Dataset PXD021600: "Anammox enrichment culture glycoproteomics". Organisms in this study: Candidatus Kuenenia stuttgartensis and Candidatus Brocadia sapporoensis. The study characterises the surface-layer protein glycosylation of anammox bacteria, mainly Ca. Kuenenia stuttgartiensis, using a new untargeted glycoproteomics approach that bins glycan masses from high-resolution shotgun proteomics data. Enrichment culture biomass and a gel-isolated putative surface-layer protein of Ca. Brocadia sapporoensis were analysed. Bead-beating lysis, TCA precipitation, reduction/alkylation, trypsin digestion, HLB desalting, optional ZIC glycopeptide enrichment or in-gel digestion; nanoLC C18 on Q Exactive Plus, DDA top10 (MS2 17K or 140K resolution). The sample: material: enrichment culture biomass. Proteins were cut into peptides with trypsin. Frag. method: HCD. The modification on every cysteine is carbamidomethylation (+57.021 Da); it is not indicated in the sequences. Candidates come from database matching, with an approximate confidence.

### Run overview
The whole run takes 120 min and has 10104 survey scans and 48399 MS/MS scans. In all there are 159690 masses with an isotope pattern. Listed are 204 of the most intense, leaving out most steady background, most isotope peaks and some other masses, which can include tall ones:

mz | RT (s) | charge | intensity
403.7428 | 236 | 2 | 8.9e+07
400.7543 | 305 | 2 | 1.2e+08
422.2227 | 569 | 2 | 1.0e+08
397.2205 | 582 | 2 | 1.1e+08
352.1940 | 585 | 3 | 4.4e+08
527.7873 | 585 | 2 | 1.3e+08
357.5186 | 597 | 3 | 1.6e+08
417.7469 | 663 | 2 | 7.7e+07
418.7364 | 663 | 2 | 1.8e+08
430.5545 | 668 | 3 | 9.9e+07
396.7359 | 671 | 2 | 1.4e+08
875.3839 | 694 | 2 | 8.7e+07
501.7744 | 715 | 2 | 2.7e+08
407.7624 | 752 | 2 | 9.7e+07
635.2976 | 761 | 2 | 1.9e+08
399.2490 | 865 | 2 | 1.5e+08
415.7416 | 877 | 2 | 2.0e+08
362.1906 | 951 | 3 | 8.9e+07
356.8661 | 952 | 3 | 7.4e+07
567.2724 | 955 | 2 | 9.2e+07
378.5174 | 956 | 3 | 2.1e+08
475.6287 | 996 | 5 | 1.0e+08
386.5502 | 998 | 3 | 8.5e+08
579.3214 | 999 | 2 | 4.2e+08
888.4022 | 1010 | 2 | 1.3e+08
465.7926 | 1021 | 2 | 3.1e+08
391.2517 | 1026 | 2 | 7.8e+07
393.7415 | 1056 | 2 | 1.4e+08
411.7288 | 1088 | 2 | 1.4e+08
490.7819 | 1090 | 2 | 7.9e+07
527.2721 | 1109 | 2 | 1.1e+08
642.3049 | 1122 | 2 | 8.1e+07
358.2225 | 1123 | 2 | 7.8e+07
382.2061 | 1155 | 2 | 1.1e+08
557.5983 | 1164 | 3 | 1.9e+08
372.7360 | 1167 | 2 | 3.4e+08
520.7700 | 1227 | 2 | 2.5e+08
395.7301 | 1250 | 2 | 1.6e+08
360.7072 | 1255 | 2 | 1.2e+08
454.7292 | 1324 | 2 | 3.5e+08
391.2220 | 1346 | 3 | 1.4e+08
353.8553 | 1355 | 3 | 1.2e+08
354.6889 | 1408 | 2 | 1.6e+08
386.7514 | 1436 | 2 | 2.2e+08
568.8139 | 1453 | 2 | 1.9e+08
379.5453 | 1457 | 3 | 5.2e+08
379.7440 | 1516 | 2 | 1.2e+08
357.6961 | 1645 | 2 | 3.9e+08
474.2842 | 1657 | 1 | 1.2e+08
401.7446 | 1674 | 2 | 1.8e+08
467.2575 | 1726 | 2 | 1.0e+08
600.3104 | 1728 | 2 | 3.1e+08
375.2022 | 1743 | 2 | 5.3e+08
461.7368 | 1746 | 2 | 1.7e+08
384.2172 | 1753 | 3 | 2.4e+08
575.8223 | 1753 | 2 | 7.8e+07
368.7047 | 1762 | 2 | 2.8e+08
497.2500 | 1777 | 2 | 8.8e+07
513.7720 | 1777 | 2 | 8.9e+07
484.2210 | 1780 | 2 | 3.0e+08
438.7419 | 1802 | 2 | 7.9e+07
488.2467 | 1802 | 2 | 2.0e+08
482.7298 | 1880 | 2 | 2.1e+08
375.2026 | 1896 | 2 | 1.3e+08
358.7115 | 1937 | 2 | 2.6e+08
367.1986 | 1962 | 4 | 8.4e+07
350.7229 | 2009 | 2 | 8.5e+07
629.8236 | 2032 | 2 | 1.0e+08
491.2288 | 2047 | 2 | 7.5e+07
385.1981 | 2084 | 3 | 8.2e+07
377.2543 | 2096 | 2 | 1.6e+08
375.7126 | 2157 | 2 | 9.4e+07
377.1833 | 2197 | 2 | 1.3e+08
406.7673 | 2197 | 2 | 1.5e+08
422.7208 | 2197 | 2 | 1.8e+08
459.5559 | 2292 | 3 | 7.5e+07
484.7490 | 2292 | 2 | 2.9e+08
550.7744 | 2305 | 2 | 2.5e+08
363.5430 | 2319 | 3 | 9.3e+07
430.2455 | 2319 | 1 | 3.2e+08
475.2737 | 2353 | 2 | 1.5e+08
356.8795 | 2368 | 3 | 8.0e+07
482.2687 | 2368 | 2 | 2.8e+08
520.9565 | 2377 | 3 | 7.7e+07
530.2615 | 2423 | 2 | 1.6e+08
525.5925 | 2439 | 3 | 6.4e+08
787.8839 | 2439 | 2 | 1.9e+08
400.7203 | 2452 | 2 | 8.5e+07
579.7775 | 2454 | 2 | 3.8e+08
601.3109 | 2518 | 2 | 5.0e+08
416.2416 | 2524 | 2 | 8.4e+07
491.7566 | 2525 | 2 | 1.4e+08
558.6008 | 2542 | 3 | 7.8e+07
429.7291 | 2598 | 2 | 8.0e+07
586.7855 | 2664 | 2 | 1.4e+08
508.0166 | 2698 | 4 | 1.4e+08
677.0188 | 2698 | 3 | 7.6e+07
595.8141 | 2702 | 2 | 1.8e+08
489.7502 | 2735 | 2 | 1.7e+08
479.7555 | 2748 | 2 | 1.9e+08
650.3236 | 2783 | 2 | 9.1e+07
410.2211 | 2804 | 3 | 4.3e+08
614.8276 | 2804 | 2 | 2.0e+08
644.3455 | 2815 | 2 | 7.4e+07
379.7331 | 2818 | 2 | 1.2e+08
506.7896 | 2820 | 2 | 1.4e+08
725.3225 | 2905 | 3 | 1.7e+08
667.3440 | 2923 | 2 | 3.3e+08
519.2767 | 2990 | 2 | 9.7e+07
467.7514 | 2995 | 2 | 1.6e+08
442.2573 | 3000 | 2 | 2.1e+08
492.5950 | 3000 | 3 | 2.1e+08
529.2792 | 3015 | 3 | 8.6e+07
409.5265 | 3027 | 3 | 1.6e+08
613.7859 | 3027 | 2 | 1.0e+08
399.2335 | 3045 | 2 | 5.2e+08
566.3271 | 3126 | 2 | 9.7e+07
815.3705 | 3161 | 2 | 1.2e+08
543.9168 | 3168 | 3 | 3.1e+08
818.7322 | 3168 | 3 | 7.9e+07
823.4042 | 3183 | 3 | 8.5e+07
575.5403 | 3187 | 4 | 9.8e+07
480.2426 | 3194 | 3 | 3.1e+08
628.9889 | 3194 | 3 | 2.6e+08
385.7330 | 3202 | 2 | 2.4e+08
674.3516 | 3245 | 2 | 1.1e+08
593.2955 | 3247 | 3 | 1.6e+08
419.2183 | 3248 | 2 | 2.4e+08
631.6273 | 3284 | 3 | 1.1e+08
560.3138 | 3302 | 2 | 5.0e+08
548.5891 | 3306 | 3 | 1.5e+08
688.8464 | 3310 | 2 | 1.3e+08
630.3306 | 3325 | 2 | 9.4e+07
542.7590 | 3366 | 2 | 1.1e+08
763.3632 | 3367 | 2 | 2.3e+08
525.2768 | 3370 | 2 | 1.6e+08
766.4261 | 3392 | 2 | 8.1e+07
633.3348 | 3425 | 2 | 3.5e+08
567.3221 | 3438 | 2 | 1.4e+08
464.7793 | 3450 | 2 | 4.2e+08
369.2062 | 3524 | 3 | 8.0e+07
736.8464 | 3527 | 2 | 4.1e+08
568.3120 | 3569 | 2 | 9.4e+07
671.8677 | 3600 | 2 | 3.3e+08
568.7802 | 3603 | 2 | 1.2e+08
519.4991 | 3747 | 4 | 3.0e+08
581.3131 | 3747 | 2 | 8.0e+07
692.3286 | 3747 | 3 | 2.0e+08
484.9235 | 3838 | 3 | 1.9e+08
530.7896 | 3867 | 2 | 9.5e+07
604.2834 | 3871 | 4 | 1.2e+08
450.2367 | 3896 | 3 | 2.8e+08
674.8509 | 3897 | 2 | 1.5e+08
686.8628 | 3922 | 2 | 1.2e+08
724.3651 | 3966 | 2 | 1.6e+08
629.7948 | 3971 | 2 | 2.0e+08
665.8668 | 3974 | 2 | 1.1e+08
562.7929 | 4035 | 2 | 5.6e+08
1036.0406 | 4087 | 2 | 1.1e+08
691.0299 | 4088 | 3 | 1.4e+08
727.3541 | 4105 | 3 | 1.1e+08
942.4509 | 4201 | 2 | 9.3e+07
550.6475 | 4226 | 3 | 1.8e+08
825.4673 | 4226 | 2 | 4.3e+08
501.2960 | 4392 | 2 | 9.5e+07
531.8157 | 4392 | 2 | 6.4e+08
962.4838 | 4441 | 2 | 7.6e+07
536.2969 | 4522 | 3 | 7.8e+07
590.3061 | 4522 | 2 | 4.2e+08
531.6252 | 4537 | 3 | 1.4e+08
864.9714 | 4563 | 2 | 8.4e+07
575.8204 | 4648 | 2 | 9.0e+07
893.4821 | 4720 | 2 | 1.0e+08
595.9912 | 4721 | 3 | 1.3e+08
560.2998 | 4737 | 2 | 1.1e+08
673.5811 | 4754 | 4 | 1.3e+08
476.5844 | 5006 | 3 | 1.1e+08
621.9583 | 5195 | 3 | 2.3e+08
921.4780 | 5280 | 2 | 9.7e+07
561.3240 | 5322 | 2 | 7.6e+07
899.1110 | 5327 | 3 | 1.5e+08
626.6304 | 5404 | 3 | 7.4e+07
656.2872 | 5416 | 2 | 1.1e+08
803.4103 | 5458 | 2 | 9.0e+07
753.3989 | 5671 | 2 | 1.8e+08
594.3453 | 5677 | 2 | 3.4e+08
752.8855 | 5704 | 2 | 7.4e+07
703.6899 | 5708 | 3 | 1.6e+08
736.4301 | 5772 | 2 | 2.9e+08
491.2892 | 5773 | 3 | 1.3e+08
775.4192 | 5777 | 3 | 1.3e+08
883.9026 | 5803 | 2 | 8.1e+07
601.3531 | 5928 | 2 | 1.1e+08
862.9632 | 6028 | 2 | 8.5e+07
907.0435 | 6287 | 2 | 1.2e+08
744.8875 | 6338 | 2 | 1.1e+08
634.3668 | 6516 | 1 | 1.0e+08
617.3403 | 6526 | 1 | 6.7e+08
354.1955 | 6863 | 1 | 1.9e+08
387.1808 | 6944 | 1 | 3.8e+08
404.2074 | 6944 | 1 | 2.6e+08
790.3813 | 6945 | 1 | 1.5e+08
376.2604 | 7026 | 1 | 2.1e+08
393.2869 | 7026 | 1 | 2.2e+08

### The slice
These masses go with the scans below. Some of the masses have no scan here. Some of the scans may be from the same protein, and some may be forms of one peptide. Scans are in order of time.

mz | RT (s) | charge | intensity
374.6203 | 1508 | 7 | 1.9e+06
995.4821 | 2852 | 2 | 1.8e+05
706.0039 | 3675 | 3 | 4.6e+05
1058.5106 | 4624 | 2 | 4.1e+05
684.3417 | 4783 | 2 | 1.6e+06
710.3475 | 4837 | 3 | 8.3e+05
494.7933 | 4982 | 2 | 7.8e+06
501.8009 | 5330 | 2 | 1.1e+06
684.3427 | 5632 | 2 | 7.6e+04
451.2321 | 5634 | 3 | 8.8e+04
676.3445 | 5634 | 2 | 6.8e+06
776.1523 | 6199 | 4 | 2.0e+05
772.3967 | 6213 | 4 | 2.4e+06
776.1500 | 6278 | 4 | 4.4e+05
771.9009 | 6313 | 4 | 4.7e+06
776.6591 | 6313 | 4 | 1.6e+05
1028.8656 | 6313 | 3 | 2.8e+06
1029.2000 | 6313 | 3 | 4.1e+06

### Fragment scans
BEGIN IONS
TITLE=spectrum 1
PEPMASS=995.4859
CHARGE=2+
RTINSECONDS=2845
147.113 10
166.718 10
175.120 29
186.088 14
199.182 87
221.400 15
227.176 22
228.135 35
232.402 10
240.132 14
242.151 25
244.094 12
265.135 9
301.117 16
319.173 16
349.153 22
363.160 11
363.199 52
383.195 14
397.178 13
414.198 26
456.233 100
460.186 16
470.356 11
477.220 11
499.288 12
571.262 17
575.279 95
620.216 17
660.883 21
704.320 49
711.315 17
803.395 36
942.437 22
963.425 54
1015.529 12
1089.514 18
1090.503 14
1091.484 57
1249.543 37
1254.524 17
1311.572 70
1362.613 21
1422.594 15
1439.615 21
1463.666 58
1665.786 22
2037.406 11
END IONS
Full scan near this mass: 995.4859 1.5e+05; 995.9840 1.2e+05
Peak labels: y1 175.120, y3 319.173, y4 456.233, y5 571.262, y8 942.437, y9 1089.514, y10 1249.543, y11 1362.613, y12 1463.666, b2 228.135, b4 414.198, b4-NH3 397.178, internal-NEG 301.117
Best candidate: LNEGITICFNEKDHGSR
ID confidence: probable, 90%
Protein: Bacterioferritin (bfr, Q1Q315, Kuenenia stuttgartiensis)

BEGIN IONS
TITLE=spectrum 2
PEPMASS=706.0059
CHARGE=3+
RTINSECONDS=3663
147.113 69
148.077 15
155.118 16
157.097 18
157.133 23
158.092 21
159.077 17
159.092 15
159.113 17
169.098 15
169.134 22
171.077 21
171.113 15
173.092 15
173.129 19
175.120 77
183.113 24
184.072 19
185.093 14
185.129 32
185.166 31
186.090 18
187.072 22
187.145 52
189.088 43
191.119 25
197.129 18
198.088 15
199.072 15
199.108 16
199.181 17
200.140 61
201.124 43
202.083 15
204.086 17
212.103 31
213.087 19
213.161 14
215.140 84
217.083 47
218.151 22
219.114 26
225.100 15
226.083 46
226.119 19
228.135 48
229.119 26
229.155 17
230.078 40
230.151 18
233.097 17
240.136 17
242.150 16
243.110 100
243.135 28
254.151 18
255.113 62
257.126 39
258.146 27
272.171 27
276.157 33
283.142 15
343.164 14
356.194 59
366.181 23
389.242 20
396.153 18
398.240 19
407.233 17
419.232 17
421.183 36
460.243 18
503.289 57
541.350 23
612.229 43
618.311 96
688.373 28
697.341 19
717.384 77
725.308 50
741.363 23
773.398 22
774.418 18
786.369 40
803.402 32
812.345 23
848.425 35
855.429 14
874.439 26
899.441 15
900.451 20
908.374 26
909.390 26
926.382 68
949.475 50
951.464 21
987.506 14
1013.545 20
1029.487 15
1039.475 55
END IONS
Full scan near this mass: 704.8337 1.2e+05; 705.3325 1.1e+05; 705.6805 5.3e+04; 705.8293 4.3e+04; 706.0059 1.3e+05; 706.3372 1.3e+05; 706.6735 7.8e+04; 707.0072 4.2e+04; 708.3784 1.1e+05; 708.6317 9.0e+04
Peak labels: y1 147.113, y2 276.157, y3 389.242, y4 503.289, y5 618.311, y6 717.384, y7 848.425, y8 949.475, b2 217.083, b5 612.229, b6 725.308, b7 812.345, b8 926.382, b9 1039.475, y2-H2O 258.146, b2-H2O 199.072, b8-H2O 908.374, a2 189.088, internal-N[Deamidated]NI 343.164, internal-NLQ 356.194, internal-EEH 396.153
Best candidate: SEEEHLSNLQTMVN[Deamidated]NIEK
ID confidence: probable, 90%
Lower-ranked matches: SEEEHLSNLQTMVNN[Deamidated]IEK, unlikely, 10%
Protein: Bacterioferritin (bfr, Q1Q315, Kuenenia stuttgartiensis)

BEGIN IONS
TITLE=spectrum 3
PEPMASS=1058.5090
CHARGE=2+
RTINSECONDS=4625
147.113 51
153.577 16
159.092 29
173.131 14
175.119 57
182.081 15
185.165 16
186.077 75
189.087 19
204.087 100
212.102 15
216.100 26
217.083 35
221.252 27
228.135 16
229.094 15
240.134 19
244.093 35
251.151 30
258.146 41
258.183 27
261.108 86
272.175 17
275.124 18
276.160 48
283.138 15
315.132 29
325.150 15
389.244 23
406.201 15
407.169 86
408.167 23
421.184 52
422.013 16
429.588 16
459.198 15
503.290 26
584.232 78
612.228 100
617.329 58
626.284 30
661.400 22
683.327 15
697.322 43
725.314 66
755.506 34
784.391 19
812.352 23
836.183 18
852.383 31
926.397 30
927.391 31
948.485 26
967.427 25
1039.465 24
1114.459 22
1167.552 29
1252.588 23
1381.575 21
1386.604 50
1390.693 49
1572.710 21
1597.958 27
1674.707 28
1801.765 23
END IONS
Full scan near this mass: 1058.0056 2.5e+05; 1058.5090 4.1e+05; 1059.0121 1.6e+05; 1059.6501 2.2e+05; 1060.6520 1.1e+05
Peak labels: y1 147.113, y2 276.160, y3 389.244, y4 503.290, y5 617.329, y8 948.485, y12 1390.693, b2 217.083, b5 612.228, b6 725.314, b7 812.352, b8 926.397, b9 1039.465, b10 1167.552, y2-H2O 258.146, b11-NH3++ 626.284, a2 189.087, a5 584.232, a6 697.322
Best candidate: SEEEHLSNLQTMVNNIEK with an M+1 precursor
ID confidence: confident, 99%
Protein: Bacterioferritin (bfr, Q1Q315, Kuenenia stuttgartiensis)

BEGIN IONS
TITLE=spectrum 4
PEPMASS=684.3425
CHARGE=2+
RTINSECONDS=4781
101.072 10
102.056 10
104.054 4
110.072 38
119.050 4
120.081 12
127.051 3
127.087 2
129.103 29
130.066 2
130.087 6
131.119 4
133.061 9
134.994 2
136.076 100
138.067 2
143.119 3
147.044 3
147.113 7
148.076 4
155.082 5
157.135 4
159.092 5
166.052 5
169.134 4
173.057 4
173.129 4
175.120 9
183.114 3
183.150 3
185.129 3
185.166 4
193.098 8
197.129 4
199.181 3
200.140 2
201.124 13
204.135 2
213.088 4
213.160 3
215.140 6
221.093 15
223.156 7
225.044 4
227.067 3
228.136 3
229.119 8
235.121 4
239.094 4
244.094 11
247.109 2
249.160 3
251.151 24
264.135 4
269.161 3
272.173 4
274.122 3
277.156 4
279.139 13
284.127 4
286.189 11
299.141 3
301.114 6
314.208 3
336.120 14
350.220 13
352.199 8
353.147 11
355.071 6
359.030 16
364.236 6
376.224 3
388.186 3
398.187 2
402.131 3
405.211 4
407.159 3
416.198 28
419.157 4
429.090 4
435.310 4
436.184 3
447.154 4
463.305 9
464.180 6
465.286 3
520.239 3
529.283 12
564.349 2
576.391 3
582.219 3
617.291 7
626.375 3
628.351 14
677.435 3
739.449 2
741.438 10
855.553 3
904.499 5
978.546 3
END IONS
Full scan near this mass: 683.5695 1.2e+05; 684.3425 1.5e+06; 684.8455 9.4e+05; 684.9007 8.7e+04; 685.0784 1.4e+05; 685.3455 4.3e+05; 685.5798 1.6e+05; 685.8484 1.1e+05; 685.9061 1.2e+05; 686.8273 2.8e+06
Peak labels: y1 166.052, y2 279.139, y3 416.198, y4 529.283, y5 628.351, y6 741.438, y7 904.499, b2 221.093, b3 336.120, b4 464.180, y1-CH4SO 102.056, y2-CH4SO 215.140, y3-CH4SO 352.199, y3-H2O 398.187, y4-CH4SO 465.286, y5-CH4SO 564.349, y6-CH4SO 677.435, b4-NH3 447.154, a2 193.098, a4 436.184, internal-GDQ 301.114, internal-VLH 350.220, internal-LHL 364.236, internal-YIV 376.224, internal-DQY 407.159, internal-IVLH 463.305, internal-DQYI 520.239, immonium Q 101.072, immonium M 104.054, immonium H 110.072, immonium Y 136.076
Best candidate: YGDQYIVLHLM[Oxidation]
ID confidence: confident, 99%
Protein: Bacterioferritin (bfr, Q1Q315, Kuenenia stuttgartiensis)

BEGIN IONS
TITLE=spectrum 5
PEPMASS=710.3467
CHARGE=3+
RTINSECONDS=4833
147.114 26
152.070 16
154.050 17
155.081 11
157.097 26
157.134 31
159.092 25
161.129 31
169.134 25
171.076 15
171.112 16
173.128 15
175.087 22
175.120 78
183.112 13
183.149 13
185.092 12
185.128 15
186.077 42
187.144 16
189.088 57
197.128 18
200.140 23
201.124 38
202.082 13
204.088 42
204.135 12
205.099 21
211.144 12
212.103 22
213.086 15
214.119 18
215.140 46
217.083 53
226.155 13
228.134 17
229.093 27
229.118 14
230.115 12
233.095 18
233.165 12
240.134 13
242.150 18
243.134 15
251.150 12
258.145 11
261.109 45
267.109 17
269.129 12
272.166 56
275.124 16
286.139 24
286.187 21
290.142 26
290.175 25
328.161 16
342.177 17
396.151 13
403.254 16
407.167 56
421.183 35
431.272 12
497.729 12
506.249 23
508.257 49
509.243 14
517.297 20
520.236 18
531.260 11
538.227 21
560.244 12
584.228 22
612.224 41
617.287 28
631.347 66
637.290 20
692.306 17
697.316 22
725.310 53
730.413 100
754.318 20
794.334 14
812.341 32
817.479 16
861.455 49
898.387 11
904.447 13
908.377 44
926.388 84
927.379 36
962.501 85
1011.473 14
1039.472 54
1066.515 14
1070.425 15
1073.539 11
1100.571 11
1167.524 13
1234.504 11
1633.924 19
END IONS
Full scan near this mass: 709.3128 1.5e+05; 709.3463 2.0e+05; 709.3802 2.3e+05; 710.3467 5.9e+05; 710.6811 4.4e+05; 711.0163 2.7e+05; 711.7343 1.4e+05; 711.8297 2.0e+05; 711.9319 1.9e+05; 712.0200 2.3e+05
Against scan 2, this peptide measures about 13.02 Da heavier. Shared peaks include that scan's b2, b5, b6, b7, b8, b9 and y1. Shifted by that mass: that scan's y5 to 631.347, y6 to 730.413, y7 to 861.455, y8 to 962.501.
Peak labels: y1 147.114, y2 290.175, y3 403.254, y4 517.297, y5 631.347, y6 730.413, y7 861.455, y8 962.501, b2 217.083, b5 612.224, b6 725.310, b7 812.341, b8 926.388, b9 1039.472, b9++ 520.236, b10 1167.524, y9-NH3 1073.539, b7-H2O 794.334, b8-H2O 908.377, a2 189.088, a6 697.316, a8 898.387, a9 1011.473, internal-VNN 328.161, internal-NNI 342.177, internal-EEH 396.151
Best candidate: SEEEHLSNLQTMVNNIE[Methyl]K
ID confidence: probable, 85%
Protein: Bacterioferritin (bfr, Q1Q315, Kuenenia stuttgartiensis)

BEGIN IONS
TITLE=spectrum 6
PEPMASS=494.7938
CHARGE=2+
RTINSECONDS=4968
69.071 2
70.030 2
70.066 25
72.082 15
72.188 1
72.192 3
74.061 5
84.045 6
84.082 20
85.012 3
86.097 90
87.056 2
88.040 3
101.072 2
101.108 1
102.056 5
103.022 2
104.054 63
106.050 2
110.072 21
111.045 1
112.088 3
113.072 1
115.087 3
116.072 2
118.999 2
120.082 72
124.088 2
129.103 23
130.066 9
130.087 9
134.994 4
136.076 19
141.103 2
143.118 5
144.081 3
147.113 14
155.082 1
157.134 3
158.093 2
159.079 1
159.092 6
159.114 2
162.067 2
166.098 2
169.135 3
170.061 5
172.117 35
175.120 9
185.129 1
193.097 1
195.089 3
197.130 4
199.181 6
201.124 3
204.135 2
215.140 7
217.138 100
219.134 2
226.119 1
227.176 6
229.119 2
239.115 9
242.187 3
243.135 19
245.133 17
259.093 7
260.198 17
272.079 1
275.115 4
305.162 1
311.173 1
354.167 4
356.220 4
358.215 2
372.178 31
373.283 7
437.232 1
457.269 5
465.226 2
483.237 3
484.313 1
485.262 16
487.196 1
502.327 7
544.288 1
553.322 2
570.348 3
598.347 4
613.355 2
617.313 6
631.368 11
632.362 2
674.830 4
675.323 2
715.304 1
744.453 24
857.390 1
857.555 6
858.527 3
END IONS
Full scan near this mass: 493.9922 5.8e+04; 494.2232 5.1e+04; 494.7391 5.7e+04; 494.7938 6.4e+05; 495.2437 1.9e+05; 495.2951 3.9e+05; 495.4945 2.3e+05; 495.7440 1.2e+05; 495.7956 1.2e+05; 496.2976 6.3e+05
Peak labels: y1 147.113, y2 260.198, y3 373.283, y4 502.327, y5 631.368, y6 744.453, b2 245.133, b3 358.215, y1-H2O 129.103, y1-NH3 130.087, y2-H2O 242.187, y4-H2O 484.313, y5-H2O 613.355, a2 217.138, internal-LL-CO 199.181, internal-LE-CO 215.140, internal-LL 227.176, internal-LE 243.135, internal-EE 259.093, internal-LEE-H2O 354.167, internal-LLE 356.220, internal-LEE 372.178, internal-LLEE 485.262, immonium E-H2O 84.045, immonium K-NH3 84.082, immonium L/I 86.097, immonium K 101.108, immonium E 102.056, immonium M 104.054
Best candidate: MLLEEILK
ID confidence: confident, 99%
Protein: Bacterioferritin (bfr, Q1Q315, Kuenenia stuttgartiensis)

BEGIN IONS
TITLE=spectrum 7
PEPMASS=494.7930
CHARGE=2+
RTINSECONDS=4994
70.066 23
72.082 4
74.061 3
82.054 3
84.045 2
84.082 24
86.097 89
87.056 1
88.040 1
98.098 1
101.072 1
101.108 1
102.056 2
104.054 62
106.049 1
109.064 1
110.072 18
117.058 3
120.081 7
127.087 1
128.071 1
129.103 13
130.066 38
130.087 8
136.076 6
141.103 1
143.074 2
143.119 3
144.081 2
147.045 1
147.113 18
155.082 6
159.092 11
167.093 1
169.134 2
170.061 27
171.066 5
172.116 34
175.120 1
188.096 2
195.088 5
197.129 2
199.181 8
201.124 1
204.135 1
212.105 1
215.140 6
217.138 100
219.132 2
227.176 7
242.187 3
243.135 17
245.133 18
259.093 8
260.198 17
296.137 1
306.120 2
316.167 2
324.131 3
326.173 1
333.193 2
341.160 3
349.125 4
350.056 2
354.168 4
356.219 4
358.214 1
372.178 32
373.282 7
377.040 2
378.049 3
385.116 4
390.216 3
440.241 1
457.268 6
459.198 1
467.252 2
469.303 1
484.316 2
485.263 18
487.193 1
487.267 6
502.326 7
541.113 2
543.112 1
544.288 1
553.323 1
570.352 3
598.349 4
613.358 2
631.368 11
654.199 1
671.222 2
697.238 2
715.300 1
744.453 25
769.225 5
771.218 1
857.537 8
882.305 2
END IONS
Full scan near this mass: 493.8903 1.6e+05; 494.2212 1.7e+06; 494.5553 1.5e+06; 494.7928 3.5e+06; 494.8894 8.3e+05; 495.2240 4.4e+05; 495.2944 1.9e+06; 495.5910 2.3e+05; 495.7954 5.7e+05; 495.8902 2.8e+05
Same precursor as scan 6 and at about the same time. Shared peaks include scan 6's b2, b3, y1, y2, y3, y4, y5 and y6.
Peak labels: y1 147.113, y2 260.198, y3 373.282, y4 502.326, y5 631.368, y6 744.453, y7 857.537, b2 245.133, b3 358.214, y1-H2O 129.103, y1-NH3 130.087, y2-H2O 242.187, y4-H2O 484.316, y5-H2O 613.358, a2 217.138, internal-LL-CO 199.181, internal-LE-CO 215.140, internal-LL 227.176, internal-LE 243.135, internal-EE 259.093, internal-LEE-H2O 354.168, internal-LLE 356.219, internal-LEE 372.178, internal-LLEE 485.263, immonium E-H2O 84.045, immonium K-NH3 84.082, immonium L/I 86.097, immonium K 101.108, immonium E 102.056, immonium M 104.054
Best candidate: MLLEEILK
ID confidence: confident, 99%
Protein: Bacterioferritin (bfr, Q1Q315, Kuenenia stuttgartiensis)

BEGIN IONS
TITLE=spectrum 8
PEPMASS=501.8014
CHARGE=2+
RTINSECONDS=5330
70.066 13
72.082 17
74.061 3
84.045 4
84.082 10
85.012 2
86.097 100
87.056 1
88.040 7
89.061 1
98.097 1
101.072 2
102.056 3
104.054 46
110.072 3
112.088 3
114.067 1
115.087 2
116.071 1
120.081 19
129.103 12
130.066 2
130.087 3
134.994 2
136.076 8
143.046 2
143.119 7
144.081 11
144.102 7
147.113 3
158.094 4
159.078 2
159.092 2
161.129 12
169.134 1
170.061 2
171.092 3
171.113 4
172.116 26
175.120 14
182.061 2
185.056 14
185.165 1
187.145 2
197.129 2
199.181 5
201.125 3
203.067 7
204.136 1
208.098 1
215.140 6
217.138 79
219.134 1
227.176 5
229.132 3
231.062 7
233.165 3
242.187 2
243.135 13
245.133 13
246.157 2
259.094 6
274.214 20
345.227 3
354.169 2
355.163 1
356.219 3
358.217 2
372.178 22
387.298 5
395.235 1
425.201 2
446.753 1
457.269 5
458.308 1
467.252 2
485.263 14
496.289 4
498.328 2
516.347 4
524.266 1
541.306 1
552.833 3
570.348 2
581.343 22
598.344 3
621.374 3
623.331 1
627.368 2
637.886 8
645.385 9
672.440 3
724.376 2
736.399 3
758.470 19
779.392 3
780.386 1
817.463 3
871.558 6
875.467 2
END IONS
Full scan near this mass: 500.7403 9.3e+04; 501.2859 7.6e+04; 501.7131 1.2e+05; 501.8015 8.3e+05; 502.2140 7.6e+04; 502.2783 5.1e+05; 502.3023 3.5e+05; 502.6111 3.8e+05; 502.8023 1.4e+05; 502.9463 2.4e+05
Peak labels: none made
Best candidate: no confident match

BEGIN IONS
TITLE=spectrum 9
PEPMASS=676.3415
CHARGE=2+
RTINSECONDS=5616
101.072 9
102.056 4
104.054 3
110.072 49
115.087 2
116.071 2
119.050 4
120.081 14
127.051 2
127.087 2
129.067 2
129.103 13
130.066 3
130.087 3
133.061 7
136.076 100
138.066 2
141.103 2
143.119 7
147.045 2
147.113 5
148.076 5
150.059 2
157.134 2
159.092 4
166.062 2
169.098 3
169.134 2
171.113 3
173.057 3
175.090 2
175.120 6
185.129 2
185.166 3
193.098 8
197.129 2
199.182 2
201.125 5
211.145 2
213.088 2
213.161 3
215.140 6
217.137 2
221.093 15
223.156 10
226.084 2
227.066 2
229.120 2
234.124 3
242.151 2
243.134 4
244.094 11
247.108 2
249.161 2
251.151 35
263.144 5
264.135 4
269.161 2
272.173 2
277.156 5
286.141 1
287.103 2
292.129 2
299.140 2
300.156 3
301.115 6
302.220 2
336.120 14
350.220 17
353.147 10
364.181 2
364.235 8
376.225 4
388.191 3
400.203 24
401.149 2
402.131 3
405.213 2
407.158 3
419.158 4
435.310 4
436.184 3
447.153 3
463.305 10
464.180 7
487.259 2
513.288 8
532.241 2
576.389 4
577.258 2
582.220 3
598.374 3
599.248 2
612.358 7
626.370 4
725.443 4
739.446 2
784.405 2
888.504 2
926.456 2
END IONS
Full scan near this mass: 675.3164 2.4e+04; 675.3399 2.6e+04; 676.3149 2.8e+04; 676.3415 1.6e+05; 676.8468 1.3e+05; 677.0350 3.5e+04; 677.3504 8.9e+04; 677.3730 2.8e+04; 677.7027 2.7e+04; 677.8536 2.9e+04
Relative to scan 4, the neutral mass is about 16.00 Da lighter. The peaks in common include that scan's b2, b3 and b4. Moved by the same mass: scan 4's y2 to 263.144, y3 to 400.203, y4 to 513.288, y5 to 612.358, y6 to 725.443.
Peak labels: y1 150.059, y2 263.144, y3 400.203, y4 513.288, y5 612.358, y6 725.443, y7 888.504, b2 221.093, b3 336.120, b4 464.180, b4-NH3 447.153, a2 193.098, a4 436.184, internal-GD 173.057, internal-IV-CO 185.166, internal-IV 213.161, internal-LH-CO 223.156, internal-DQ 244.094, internal-YI-CO 249.161, internal-LH 251.151, internal-QY-CO 264.135, internal-YI 277.156, internal-QY 292.129, internal-GDQ 301.115, internal-VLH 350.220, internal-LHL 364.235, internal-YIV 376.225, internal-QYI 405.213, internal-DQY 407.158, internal-IVLH 463.305, immonium Q 101.072, immonium M 104.054, immonium H 110.072, immonium Y 136.076
Best candidate: YGDQYIVLHLM
ID confidence: confident, 99%
Protein: Bacterioferritin (bfr, Q1Q315, Kuenenia stuttgartiensis)

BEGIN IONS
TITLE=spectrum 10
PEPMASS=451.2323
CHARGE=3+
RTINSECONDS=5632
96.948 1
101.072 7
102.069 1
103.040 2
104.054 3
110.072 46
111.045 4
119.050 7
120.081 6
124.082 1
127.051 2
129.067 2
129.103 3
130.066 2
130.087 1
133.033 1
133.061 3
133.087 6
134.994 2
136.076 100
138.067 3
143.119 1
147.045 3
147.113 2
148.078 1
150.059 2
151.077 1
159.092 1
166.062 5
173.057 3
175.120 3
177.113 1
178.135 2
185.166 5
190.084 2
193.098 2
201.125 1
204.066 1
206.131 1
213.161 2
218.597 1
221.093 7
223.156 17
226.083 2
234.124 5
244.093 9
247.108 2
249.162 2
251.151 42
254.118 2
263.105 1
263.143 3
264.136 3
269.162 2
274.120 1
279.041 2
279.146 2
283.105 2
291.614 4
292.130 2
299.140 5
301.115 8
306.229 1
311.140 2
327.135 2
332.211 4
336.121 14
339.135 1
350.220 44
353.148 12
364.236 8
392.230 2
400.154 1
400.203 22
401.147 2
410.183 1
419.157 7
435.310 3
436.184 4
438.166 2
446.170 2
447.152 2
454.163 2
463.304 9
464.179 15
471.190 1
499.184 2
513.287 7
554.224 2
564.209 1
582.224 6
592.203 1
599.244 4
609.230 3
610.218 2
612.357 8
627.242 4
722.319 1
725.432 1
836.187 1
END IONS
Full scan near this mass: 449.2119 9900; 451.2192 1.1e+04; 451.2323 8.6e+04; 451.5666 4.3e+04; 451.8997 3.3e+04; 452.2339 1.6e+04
The same neutral mass as scan 9, in a different charge state and at about the same time. Recurring here: scan 9's b2, b3, b4, y1, y2, y3, y4 and y5.
Peak labels: y1 150.059, y2 263.143, y3 400.203, y4 513.287, y5 612.357, b2 221.093, b3 336.121, b4 464.179, b5 627.242, b4-H2O 446.170, b4-NH3 447.152, b5-H2O 609.230, b5-NH3 610.218, b6-H2O 722.319, a2 193.098, a4 436.184, a5 599.244, internal-GD 173.057, internal-IV-CO 185.166, internal-IV 213.161, internal-LH-CO 223.156, internal-DQ 244.093, internal-LH 251.151, internal-QY-CO 264.136, internal-QY 292.130, internal-GDQ 301.115, internal-VLH 350.220, internal-LHL 364.236, internal-IVLH 463.304, immonium Q 101.072, immonium M 104.054, immonium H 110.072, immonium Y 136.076
Best candidate: YGDQYIVLHLM
ID confidence: confident, 99%
Protein: Bacterioferritin (bfr, Q1Q315, Kuenenia stuttgartiensis)

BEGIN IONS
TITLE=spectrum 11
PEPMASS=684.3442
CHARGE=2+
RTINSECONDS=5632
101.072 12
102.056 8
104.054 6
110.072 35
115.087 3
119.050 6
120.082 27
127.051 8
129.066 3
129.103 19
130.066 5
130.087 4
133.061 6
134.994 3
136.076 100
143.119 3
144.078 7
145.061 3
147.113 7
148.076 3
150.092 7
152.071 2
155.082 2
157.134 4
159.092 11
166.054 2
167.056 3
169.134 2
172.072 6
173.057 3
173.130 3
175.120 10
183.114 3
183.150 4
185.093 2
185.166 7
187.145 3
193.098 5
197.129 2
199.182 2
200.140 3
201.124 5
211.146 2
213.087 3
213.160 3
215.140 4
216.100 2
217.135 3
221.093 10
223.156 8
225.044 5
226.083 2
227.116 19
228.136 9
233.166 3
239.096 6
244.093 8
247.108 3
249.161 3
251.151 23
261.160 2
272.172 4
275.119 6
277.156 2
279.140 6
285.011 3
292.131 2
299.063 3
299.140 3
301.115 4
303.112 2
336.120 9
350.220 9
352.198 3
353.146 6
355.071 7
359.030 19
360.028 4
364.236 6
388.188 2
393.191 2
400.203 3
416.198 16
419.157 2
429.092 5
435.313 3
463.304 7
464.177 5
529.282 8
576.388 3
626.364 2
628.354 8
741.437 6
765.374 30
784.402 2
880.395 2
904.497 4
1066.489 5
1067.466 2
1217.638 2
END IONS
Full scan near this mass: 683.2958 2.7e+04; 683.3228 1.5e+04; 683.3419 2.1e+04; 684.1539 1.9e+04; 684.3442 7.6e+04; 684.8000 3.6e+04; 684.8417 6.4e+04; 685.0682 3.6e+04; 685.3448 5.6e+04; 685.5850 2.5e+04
Same precursor as scan 4, but 14 min later. Recurring here: that scan's b4, y1, y2, y3, y4, y5, y6 and y7.
Peak labels: y1 166.054, y2 279.140, y3 416.198, y4 529.282, y5 628.354, y6 741.437, y7 904.497, b2 221.093, b3 336.120, b4 464.177, y1-CH4SO 102.056, y2-CH4SO 215.140, y3-CH4SO 352.198, a2 193.098, internal-GDQ 301.115, internal-VLH 350.220, internal-LHL 364.236, internal-IVLH 463.304, immonium Q 101.072, immonium M 104.054, immonium H 110.072, immonium Y 136.076
Best candidate: YGDQYIVLHLM[Oxidation]
ID confidence: probable, 90%
Protein: Bacterioferritin (bfr, Q1Q315, Kuenenia stuttgartiensis)

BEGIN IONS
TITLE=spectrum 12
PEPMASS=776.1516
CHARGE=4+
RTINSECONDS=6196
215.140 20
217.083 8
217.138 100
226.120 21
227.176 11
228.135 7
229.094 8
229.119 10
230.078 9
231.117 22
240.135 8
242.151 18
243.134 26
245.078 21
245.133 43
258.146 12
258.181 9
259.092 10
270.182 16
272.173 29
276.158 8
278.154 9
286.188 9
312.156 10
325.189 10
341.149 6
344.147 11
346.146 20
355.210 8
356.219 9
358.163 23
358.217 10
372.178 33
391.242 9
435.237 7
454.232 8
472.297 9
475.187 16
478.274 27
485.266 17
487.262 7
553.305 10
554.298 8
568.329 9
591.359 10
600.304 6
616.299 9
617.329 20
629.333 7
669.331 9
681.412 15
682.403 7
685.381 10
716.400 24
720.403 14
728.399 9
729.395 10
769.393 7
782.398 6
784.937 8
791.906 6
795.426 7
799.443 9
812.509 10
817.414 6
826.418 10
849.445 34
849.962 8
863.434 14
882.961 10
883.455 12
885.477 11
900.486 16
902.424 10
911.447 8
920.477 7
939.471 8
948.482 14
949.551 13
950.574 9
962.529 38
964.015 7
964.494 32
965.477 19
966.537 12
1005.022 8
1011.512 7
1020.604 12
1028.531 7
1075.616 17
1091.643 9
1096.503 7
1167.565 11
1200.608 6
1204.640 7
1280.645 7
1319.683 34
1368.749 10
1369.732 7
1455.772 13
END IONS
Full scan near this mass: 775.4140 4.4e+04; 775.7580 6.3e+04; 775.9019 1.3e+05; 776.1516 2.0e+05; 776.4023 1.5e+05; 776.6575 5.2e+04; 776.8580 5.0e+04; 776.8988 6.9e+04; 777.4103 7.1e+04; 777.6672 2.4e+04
Peak labels: y2 276.158, y5 617.329, y6 716.400, y7 863.434, y8 964.494, y11 1319.683, b2 245.133, b3 358.217, b4 487.262, b5 616.299, b6 729.395, b16++ 948.482, b17++ 1005.022, y2-H2O 258.146, y5-NH3 600.304, y8-CH4SO 900.486, b13-H2O++ 782.398, b16-H2O++ 939.471, a2 217.138, internal-LLE 356.219, internal-LEE 372.178, internal-LLEE 485.266
Best candidate: MLLEEILKSEEEHLSNLQTM[Oxidation]VNNIEK with an M+1 precursor
ID confidence: confident, 99%
Protein: Bacterioferritin (bfr, Q1Q315, Kuenenia stuttgartiensis)

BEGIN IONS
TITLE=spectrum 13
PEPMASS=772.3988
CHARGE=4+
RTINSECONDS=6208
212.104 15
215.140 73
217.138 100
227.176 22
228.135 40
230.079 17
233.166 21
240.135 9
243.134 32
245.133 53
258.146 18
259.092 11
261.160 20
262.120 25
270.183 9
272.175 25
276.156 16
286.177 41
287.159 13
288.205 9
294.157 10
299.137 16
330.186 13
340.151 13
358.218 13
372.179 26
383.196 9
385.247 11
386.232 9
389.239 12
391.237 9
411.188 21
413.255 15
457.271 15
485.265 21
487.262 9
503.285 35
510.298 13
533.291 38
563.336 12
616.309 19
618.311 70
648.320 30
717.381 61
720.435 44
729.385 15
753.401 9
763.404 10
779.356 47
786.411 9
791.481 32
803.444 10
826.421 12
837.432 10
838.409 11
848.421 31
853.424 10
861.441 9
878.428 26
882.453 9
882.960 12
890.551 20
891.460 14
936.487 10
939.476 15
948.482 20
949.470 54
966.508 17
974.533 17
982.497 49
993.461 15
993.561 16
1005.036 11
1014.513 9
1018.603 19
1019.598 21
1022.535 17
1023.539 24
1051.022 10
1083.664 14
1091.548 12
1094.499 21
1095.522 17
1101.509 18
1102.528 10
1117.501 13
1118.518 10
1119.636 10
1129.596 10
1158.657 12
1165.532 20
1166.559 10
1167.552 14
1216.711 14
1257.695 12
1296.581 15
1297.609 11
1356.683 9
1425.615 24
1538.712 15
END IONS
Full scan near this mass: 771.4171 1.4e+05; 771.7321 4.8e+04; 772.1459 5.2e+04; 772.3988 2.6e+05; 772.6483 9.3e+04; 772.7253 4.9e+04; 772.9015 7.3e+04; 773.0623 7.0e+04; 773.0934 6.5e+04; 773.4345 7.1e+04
Peak labels: y2 276.156, y3 389.239, y4 503.285, y5 618.311, y6 717.381, y7 848.421, y8 949.470, b2 245.133, b3 358.218, b4 487.262, b5 616.309, b6 729.385, b15++ 891.460, b16++ 948.482, b17++ 1005.036, y2-H2O 258.146, b15-H2O++ 882.453, b16-H2O++ 939.476, a2 217.138, internal-LEE 372.179, internal-LLEE 485.265, b15-H2O++ isotope 882.960
Best candidate: MLLEEILKSEEEHLSNLQTMVN[Deamidated]NIEK with an M+1 precursor
ID confidence: probable, 85%
Protein: Bacterioferritin (bfr, Q1Q315, Kuenenia stuttgartiensis)

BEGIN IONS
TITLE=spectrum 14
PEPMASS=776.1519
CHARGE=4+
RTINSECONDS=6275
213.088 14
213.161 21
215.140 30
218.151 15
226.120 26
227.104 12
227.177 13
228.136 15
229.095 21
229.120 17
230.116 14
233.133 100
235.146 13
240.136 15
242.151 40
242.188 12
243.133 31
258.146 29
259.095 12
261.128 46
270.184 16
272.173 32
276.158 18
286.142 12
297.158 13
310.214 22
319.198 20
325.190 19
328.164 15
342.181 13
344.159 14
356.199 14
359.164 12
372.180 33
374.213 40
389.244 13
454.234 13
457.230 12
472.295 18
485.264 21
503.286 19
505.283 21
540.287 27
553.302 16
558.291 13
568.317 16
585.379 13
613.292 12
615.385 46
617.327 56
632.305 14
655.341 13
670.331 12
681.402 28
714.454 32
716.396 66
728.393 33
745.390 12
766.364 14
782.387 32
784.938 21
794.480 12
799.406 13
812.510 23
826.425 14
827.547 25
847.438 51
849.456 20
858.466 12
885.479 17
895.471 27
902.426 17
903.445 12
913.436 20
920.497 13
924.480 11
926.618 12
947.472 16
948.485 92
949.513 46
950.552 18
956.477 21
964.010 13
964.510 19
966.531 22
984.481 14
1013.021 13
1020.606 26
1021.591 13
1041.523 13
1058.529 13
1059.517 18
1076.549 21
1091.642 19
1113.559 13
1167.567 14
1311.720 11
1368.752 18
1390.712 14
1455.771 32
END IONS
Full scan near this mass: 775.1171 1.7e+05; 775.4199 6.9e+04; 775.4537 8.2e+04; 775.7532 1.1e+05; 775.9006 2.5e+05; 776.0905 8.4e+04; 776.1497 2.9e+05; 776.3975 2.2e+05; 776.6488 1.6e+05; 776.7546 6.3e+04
Peak labels: y2 276.158, y3 389.244, y4 503.286, y5 617.327, y6 716.396, y7 847.438, y8 948.485, y9 1076.549, y12 1390.712, b2 261.128, b3 374.213, b5 632.305, b6 745.390, b7 858.466, b13++ 799.406, b16++ 956.477, b17++ 1013.021, y2-H2O 258.146, y9-H2O 1058.529, y9-NH3 1059.517, y19-NH3++ 1113.559, b3-CH4SO 310.214, b3-H2O 356.199, b8-NH3++ 485.264, a2 233.133, internal-VNN 328.164, internal-NNI 342.181, internal-LEE 372.180
Best candidate: M[Oxidation]LLEEILKSEEEHLSNLQTMVNNIEK with an M+1 precursor
ID confidence: confident, 99%
Protein: Bacterioferritin (bfr, Q1Q315, Kuenenia stuttgartiensis)

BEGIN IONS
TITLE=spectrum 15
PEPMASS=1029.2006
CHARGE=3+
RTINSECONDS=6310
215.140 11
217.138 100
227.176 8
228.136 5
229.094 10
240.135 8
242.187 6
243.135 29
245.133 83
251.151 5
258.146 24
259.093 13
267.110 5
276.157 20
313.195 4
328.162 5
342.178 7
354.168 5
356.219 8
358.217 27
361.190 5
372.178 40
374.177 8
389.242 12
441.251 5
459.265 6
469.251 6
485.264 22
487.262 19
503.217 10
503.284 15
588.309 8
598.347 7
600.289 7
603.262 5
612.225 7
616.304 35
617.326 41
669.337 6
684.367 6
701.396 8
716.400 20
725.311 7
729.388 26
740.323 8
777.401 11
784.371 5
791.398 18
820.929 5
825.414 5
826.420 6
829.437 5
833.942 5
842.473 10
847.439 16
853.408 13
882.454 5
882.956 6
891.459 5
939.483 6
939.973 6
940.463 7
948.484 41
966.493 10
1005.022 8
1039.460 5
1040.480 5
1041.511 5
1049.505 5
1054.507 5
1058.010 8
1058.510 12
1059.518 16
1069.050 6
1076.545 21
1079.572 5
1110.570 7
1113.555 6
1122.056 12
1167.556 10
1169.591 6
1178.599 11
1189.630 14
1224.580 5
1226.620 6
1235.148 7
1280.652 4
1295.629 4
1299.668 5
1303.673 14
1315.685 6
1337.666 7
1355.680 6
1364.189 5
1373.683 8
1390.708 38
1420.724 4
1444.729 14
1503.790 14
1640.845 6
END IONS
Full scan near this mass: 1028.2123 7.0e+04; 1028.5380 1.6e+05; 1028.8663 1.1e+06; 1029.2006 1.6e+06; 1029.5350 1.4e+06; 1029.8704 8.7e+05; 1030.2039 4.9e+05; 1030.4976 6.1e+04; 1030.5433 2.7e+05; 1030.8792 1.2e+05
Peak labels: y2 276.157, y3 389.242, y4 503.284, y5 617.326, y6 716.400, y7 847.439, y8 948.484, y9 1076.545, y10 1189.630, y11 1303.673, y12 1390.708, y13 1503.790, y14 1640.845, y14++ 820.929, y18++ 1058.010, y19++ 1122.056, y20++ 1178.599, y21++ 1235.148, y22++ 1299.668, y23++ 1364.189, y24++ 1420.724, b2 245.133, b3 358.217, b4 487.262, b5 616.304, b6 729.388, b7 842.473, b11 1315.685, b12 1444.729, b13++ 791.398, b15++ 891.459, b17++ 1005.022, b18++ 1069.050, y2-H2O 258.146, y9-NH3 1059.518, y12-NH3 1373.683, y18-NH3++ 1049.505, y21-NH3++ 1226.620, y23-NH3++ 1355.680, b4-H2O 469.251, b15-H2O++ 882.454, b16-NH3++ 939.973, b19-H2O++ 1110.570, a2 217.138, a4 459.265, a5 588.309, a6 701.396, internal-LE-CO 215.140, internal-LL 227.176, internal-NL 228.136, internal-NN 229.094, internal-LK 242.187, internal-LE 243.135, internal-HL 251.151, internal-EE 259.093, internal-EH 267.110, internal-VNN 328.162, internal-NNI 342.178, internal-LEE-H2O 354.168, internal-LLE 356.219, internal-LEE 372.178, internal-VNNI 441.251, internal-LLEE 485.264, b15-H2O++ isotope 882.956, y18++ isotope 1058.510
Best candidate: MLLEEILKSEEEHLSNLQTMVNNIEK with an M+1 precursor
ID confidence: confident, 99%
Protein: Bacterioferritin (bfr, Q1Q315, Kuenenia stuttgartiensis)

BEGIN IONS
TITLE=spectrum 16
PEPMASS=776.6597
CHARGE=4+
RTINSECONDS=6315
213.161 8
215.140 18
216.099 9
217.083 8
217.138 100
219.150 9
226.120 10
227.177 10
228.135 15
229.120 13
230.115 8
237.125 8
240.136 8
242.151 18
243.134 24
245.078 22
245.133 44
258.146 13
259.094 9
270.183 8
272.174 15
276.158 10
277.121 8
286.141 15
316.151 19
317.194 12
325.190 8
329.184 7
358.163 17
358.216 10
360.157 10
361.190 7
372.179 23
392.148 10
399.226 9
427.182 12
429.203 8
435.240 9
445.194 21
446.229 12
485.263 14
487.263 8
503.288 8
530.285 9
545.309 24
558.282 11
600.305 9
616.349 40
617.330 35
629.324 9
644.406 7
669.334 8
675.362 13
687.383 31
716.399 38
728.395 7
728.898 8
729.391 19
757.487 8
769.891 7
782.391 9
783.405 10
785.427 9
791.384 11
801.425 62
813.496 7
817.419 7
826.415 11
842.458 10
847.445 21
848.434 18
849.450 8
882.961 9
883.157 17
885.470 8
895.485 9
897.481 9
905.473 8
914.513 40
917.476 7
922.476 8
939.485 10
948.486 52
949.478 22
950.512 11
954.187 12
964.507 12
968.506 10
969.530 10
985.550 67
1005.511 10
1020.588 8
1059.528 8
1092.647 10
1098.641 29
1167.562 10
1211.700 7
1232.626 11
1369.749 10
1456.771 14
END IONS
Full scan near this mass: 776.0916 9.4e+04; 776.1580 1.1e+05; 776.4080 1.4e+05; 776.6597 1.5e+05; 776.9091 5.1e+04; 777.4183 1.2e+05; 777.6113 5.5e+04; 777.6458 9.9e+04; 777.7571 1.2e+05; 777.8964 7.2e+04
Peak labels: y2 276.158, y4 503.288, y5 617.330, y6 716.399, y7 847.445, y8 948.486, b2 245.133, b3 358.216, b4 487.263, b6 729.391, y2-H2O 258.146, y5-NH3 600.305, y9-NH3 1059.528, a2 217.138, internal-LEE 372.179, internal-LLEE 485.263
Best candidate: MLLEEILKSEEEH[Oxidation]LSNLQTMVNNIEK with an M+3 precursor
ID confidence: probable, 90%
Protein: Bacterioferritin (bfr, Q1Q315, Kuenenia stuttgartiensis)

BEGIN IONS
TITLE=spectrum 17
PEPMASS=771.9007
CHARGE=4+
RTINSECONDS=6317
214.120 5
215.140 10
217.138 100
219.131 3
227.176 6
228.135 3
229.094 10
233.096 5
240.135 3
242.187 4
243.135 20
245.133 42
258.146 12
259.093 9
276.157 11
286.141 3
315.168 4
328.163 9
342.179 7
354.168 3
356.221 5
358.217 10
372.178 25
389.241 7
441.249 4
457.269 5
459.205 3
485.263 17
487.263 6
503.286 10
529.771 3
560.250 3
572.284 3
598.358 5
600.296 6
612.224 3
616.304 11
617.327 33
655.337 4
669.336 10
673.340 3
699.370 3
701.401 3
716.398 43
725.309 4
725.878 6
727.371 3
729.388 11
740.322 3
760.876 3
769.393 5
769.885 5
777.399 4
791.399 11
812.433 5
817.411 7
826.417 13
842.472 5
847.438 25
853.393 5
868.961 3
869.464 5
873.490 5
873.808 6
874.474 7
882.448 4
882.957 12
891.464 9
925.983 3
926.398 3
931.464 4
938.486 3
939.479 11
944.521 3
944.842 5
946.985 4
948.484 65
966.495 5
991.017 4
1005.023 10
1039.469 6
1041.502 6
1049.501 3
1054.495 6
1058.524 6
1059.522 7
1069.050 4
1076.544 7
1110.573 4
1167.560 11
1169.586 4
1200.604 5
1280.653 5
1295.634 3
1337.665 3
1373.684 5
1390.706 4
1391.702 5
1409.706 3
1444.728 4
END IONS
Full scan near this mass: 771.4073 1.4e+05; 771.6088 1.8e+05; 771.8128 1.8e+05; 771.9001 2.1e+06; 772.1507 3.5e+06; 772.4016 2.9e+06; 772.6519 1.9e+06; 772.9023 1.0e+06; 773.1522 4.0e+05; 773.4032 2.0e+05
Compared with scan 2, this peptide measures about 968.58 Da heavier. Shared peaks include that scan's y2, y3 and y4.
Peak labels: y2 276.157, y3 389.241, y4 503.286, y5 617.327, y6 716.398, y7 847.438, y8 948.484, y9 1076.544, y12 1390.706, b2 245.133, b3 358.217, b4 487.263, b5 616.304, b6 729.388, b7 842.472, b12 1444.728, b13++ 791.399, b15++ 891.464, b17++ 1005.023, b18++ 1069.050, y2-H2O 258.146, y5-NH3 600.296, y6-NH3 699.370, y8-NH3 931.464, y9-NH3 1059.522, y9-H2O++ 529.771, y12-NH3 1373.684, y18-NH3++ 1049.501, y20-H2O++ 1169.586, b15-H2O++ 882.448, b16-H2O++ 939.479, b19-H2O++ 1110.573, a2 217.138, internal-VN 214.120, internal-LE-CO 215.140, internal-LL 227.176, internal-NL 228.135, internal-NN 229.094, internal-TM 233.096, internal-LK 242.187, internal-LE 243.135, internal-EE 259.093, internal-LSN 315.168, internal-VNN 328.163, internal-NNI 342.179, internal-LEE-H2O 354.168, internal-LLE 356.221, internal-LEE 372.178, internal-VNNI 441.249, internal-MVNN 459.205, internal-LLEE 485.263, y12 isotope 1391.702
Best candidate: MLLEEILKSEEEHLSNLQTMVNNIEK
ID confidence: confident, 99%
Protein: Bacterioferritin (bfr, Q1Q315, Kuenenia stuttgartiensis)

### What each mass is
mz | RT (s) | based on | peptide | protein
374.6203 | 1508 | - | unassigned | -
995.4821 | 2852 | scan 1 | LNEGITICFNEKDHGSR | bfr
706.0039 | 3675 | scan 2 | SEEEHLSNLQTMVN[Deamidated]NIEK (site uncertain) | bfr
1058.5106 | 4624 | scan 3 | SEEEHLSNLQTMVNNIEK with an M+1 precursor | bfr
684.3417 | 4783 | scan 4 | YGDQYIVLHLM[Oxidation] | bfr
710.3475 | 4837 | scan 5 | SEEEHLSNLQTMVNNIE[Methyl]K | bfr
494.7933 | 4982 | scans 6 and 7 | MLLEEILK | bfr
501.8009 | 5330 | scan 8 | unassigned | -
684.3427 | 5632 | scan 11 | YGDQYIVLHLM[Oxidation] | bfr
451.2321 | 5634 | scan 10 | YGDQYIVLHLM | bfr
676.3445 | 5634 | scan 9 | YGDQYIVLHLM | bfr
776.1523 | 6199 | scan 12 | MLLEEILKSEEEHLSNLQTM[Oxidation]VNNIEK with an M+1 precursor | bfr
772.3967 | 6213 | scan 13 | MLLEEILKSEEEHLSNLQTMVN[Deamidated]NIEK with an M+1 precursor | bfr
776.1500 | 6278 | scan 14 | M[Oxidation]LLEEILKSEEEHLSNLQTMVNNIEK with an M+1 precursor | bfr
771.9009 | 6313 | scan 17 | MLLEEILKSEEEHLSNLQTMVNNIEK | bfr
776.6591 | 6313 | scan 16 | MLLEEILKSEEEH[Oxidation]LSNLQTMVNNIEK with an M+3 precursor | bfr
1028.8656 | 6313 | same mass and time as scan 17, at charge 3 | MLLEEILKSEEEHLSNLQTMVNNIEK | bfr
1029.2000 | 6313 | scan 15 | MLLEEILKSEEEHLSNLQTMVNNIEK with an M+1 precursor | bfr

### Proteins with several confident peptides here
- Scans 1, 2, 3, 4, 5, 6, 7, 9, 10, 11, 12, 13, 14, 15, 16 and 17: 5 peptides of Bacterioferritin (bfr, Q1Q315, Kuenenia stuttgartiensis). These scans cover residues 103-156 of its 156 residues.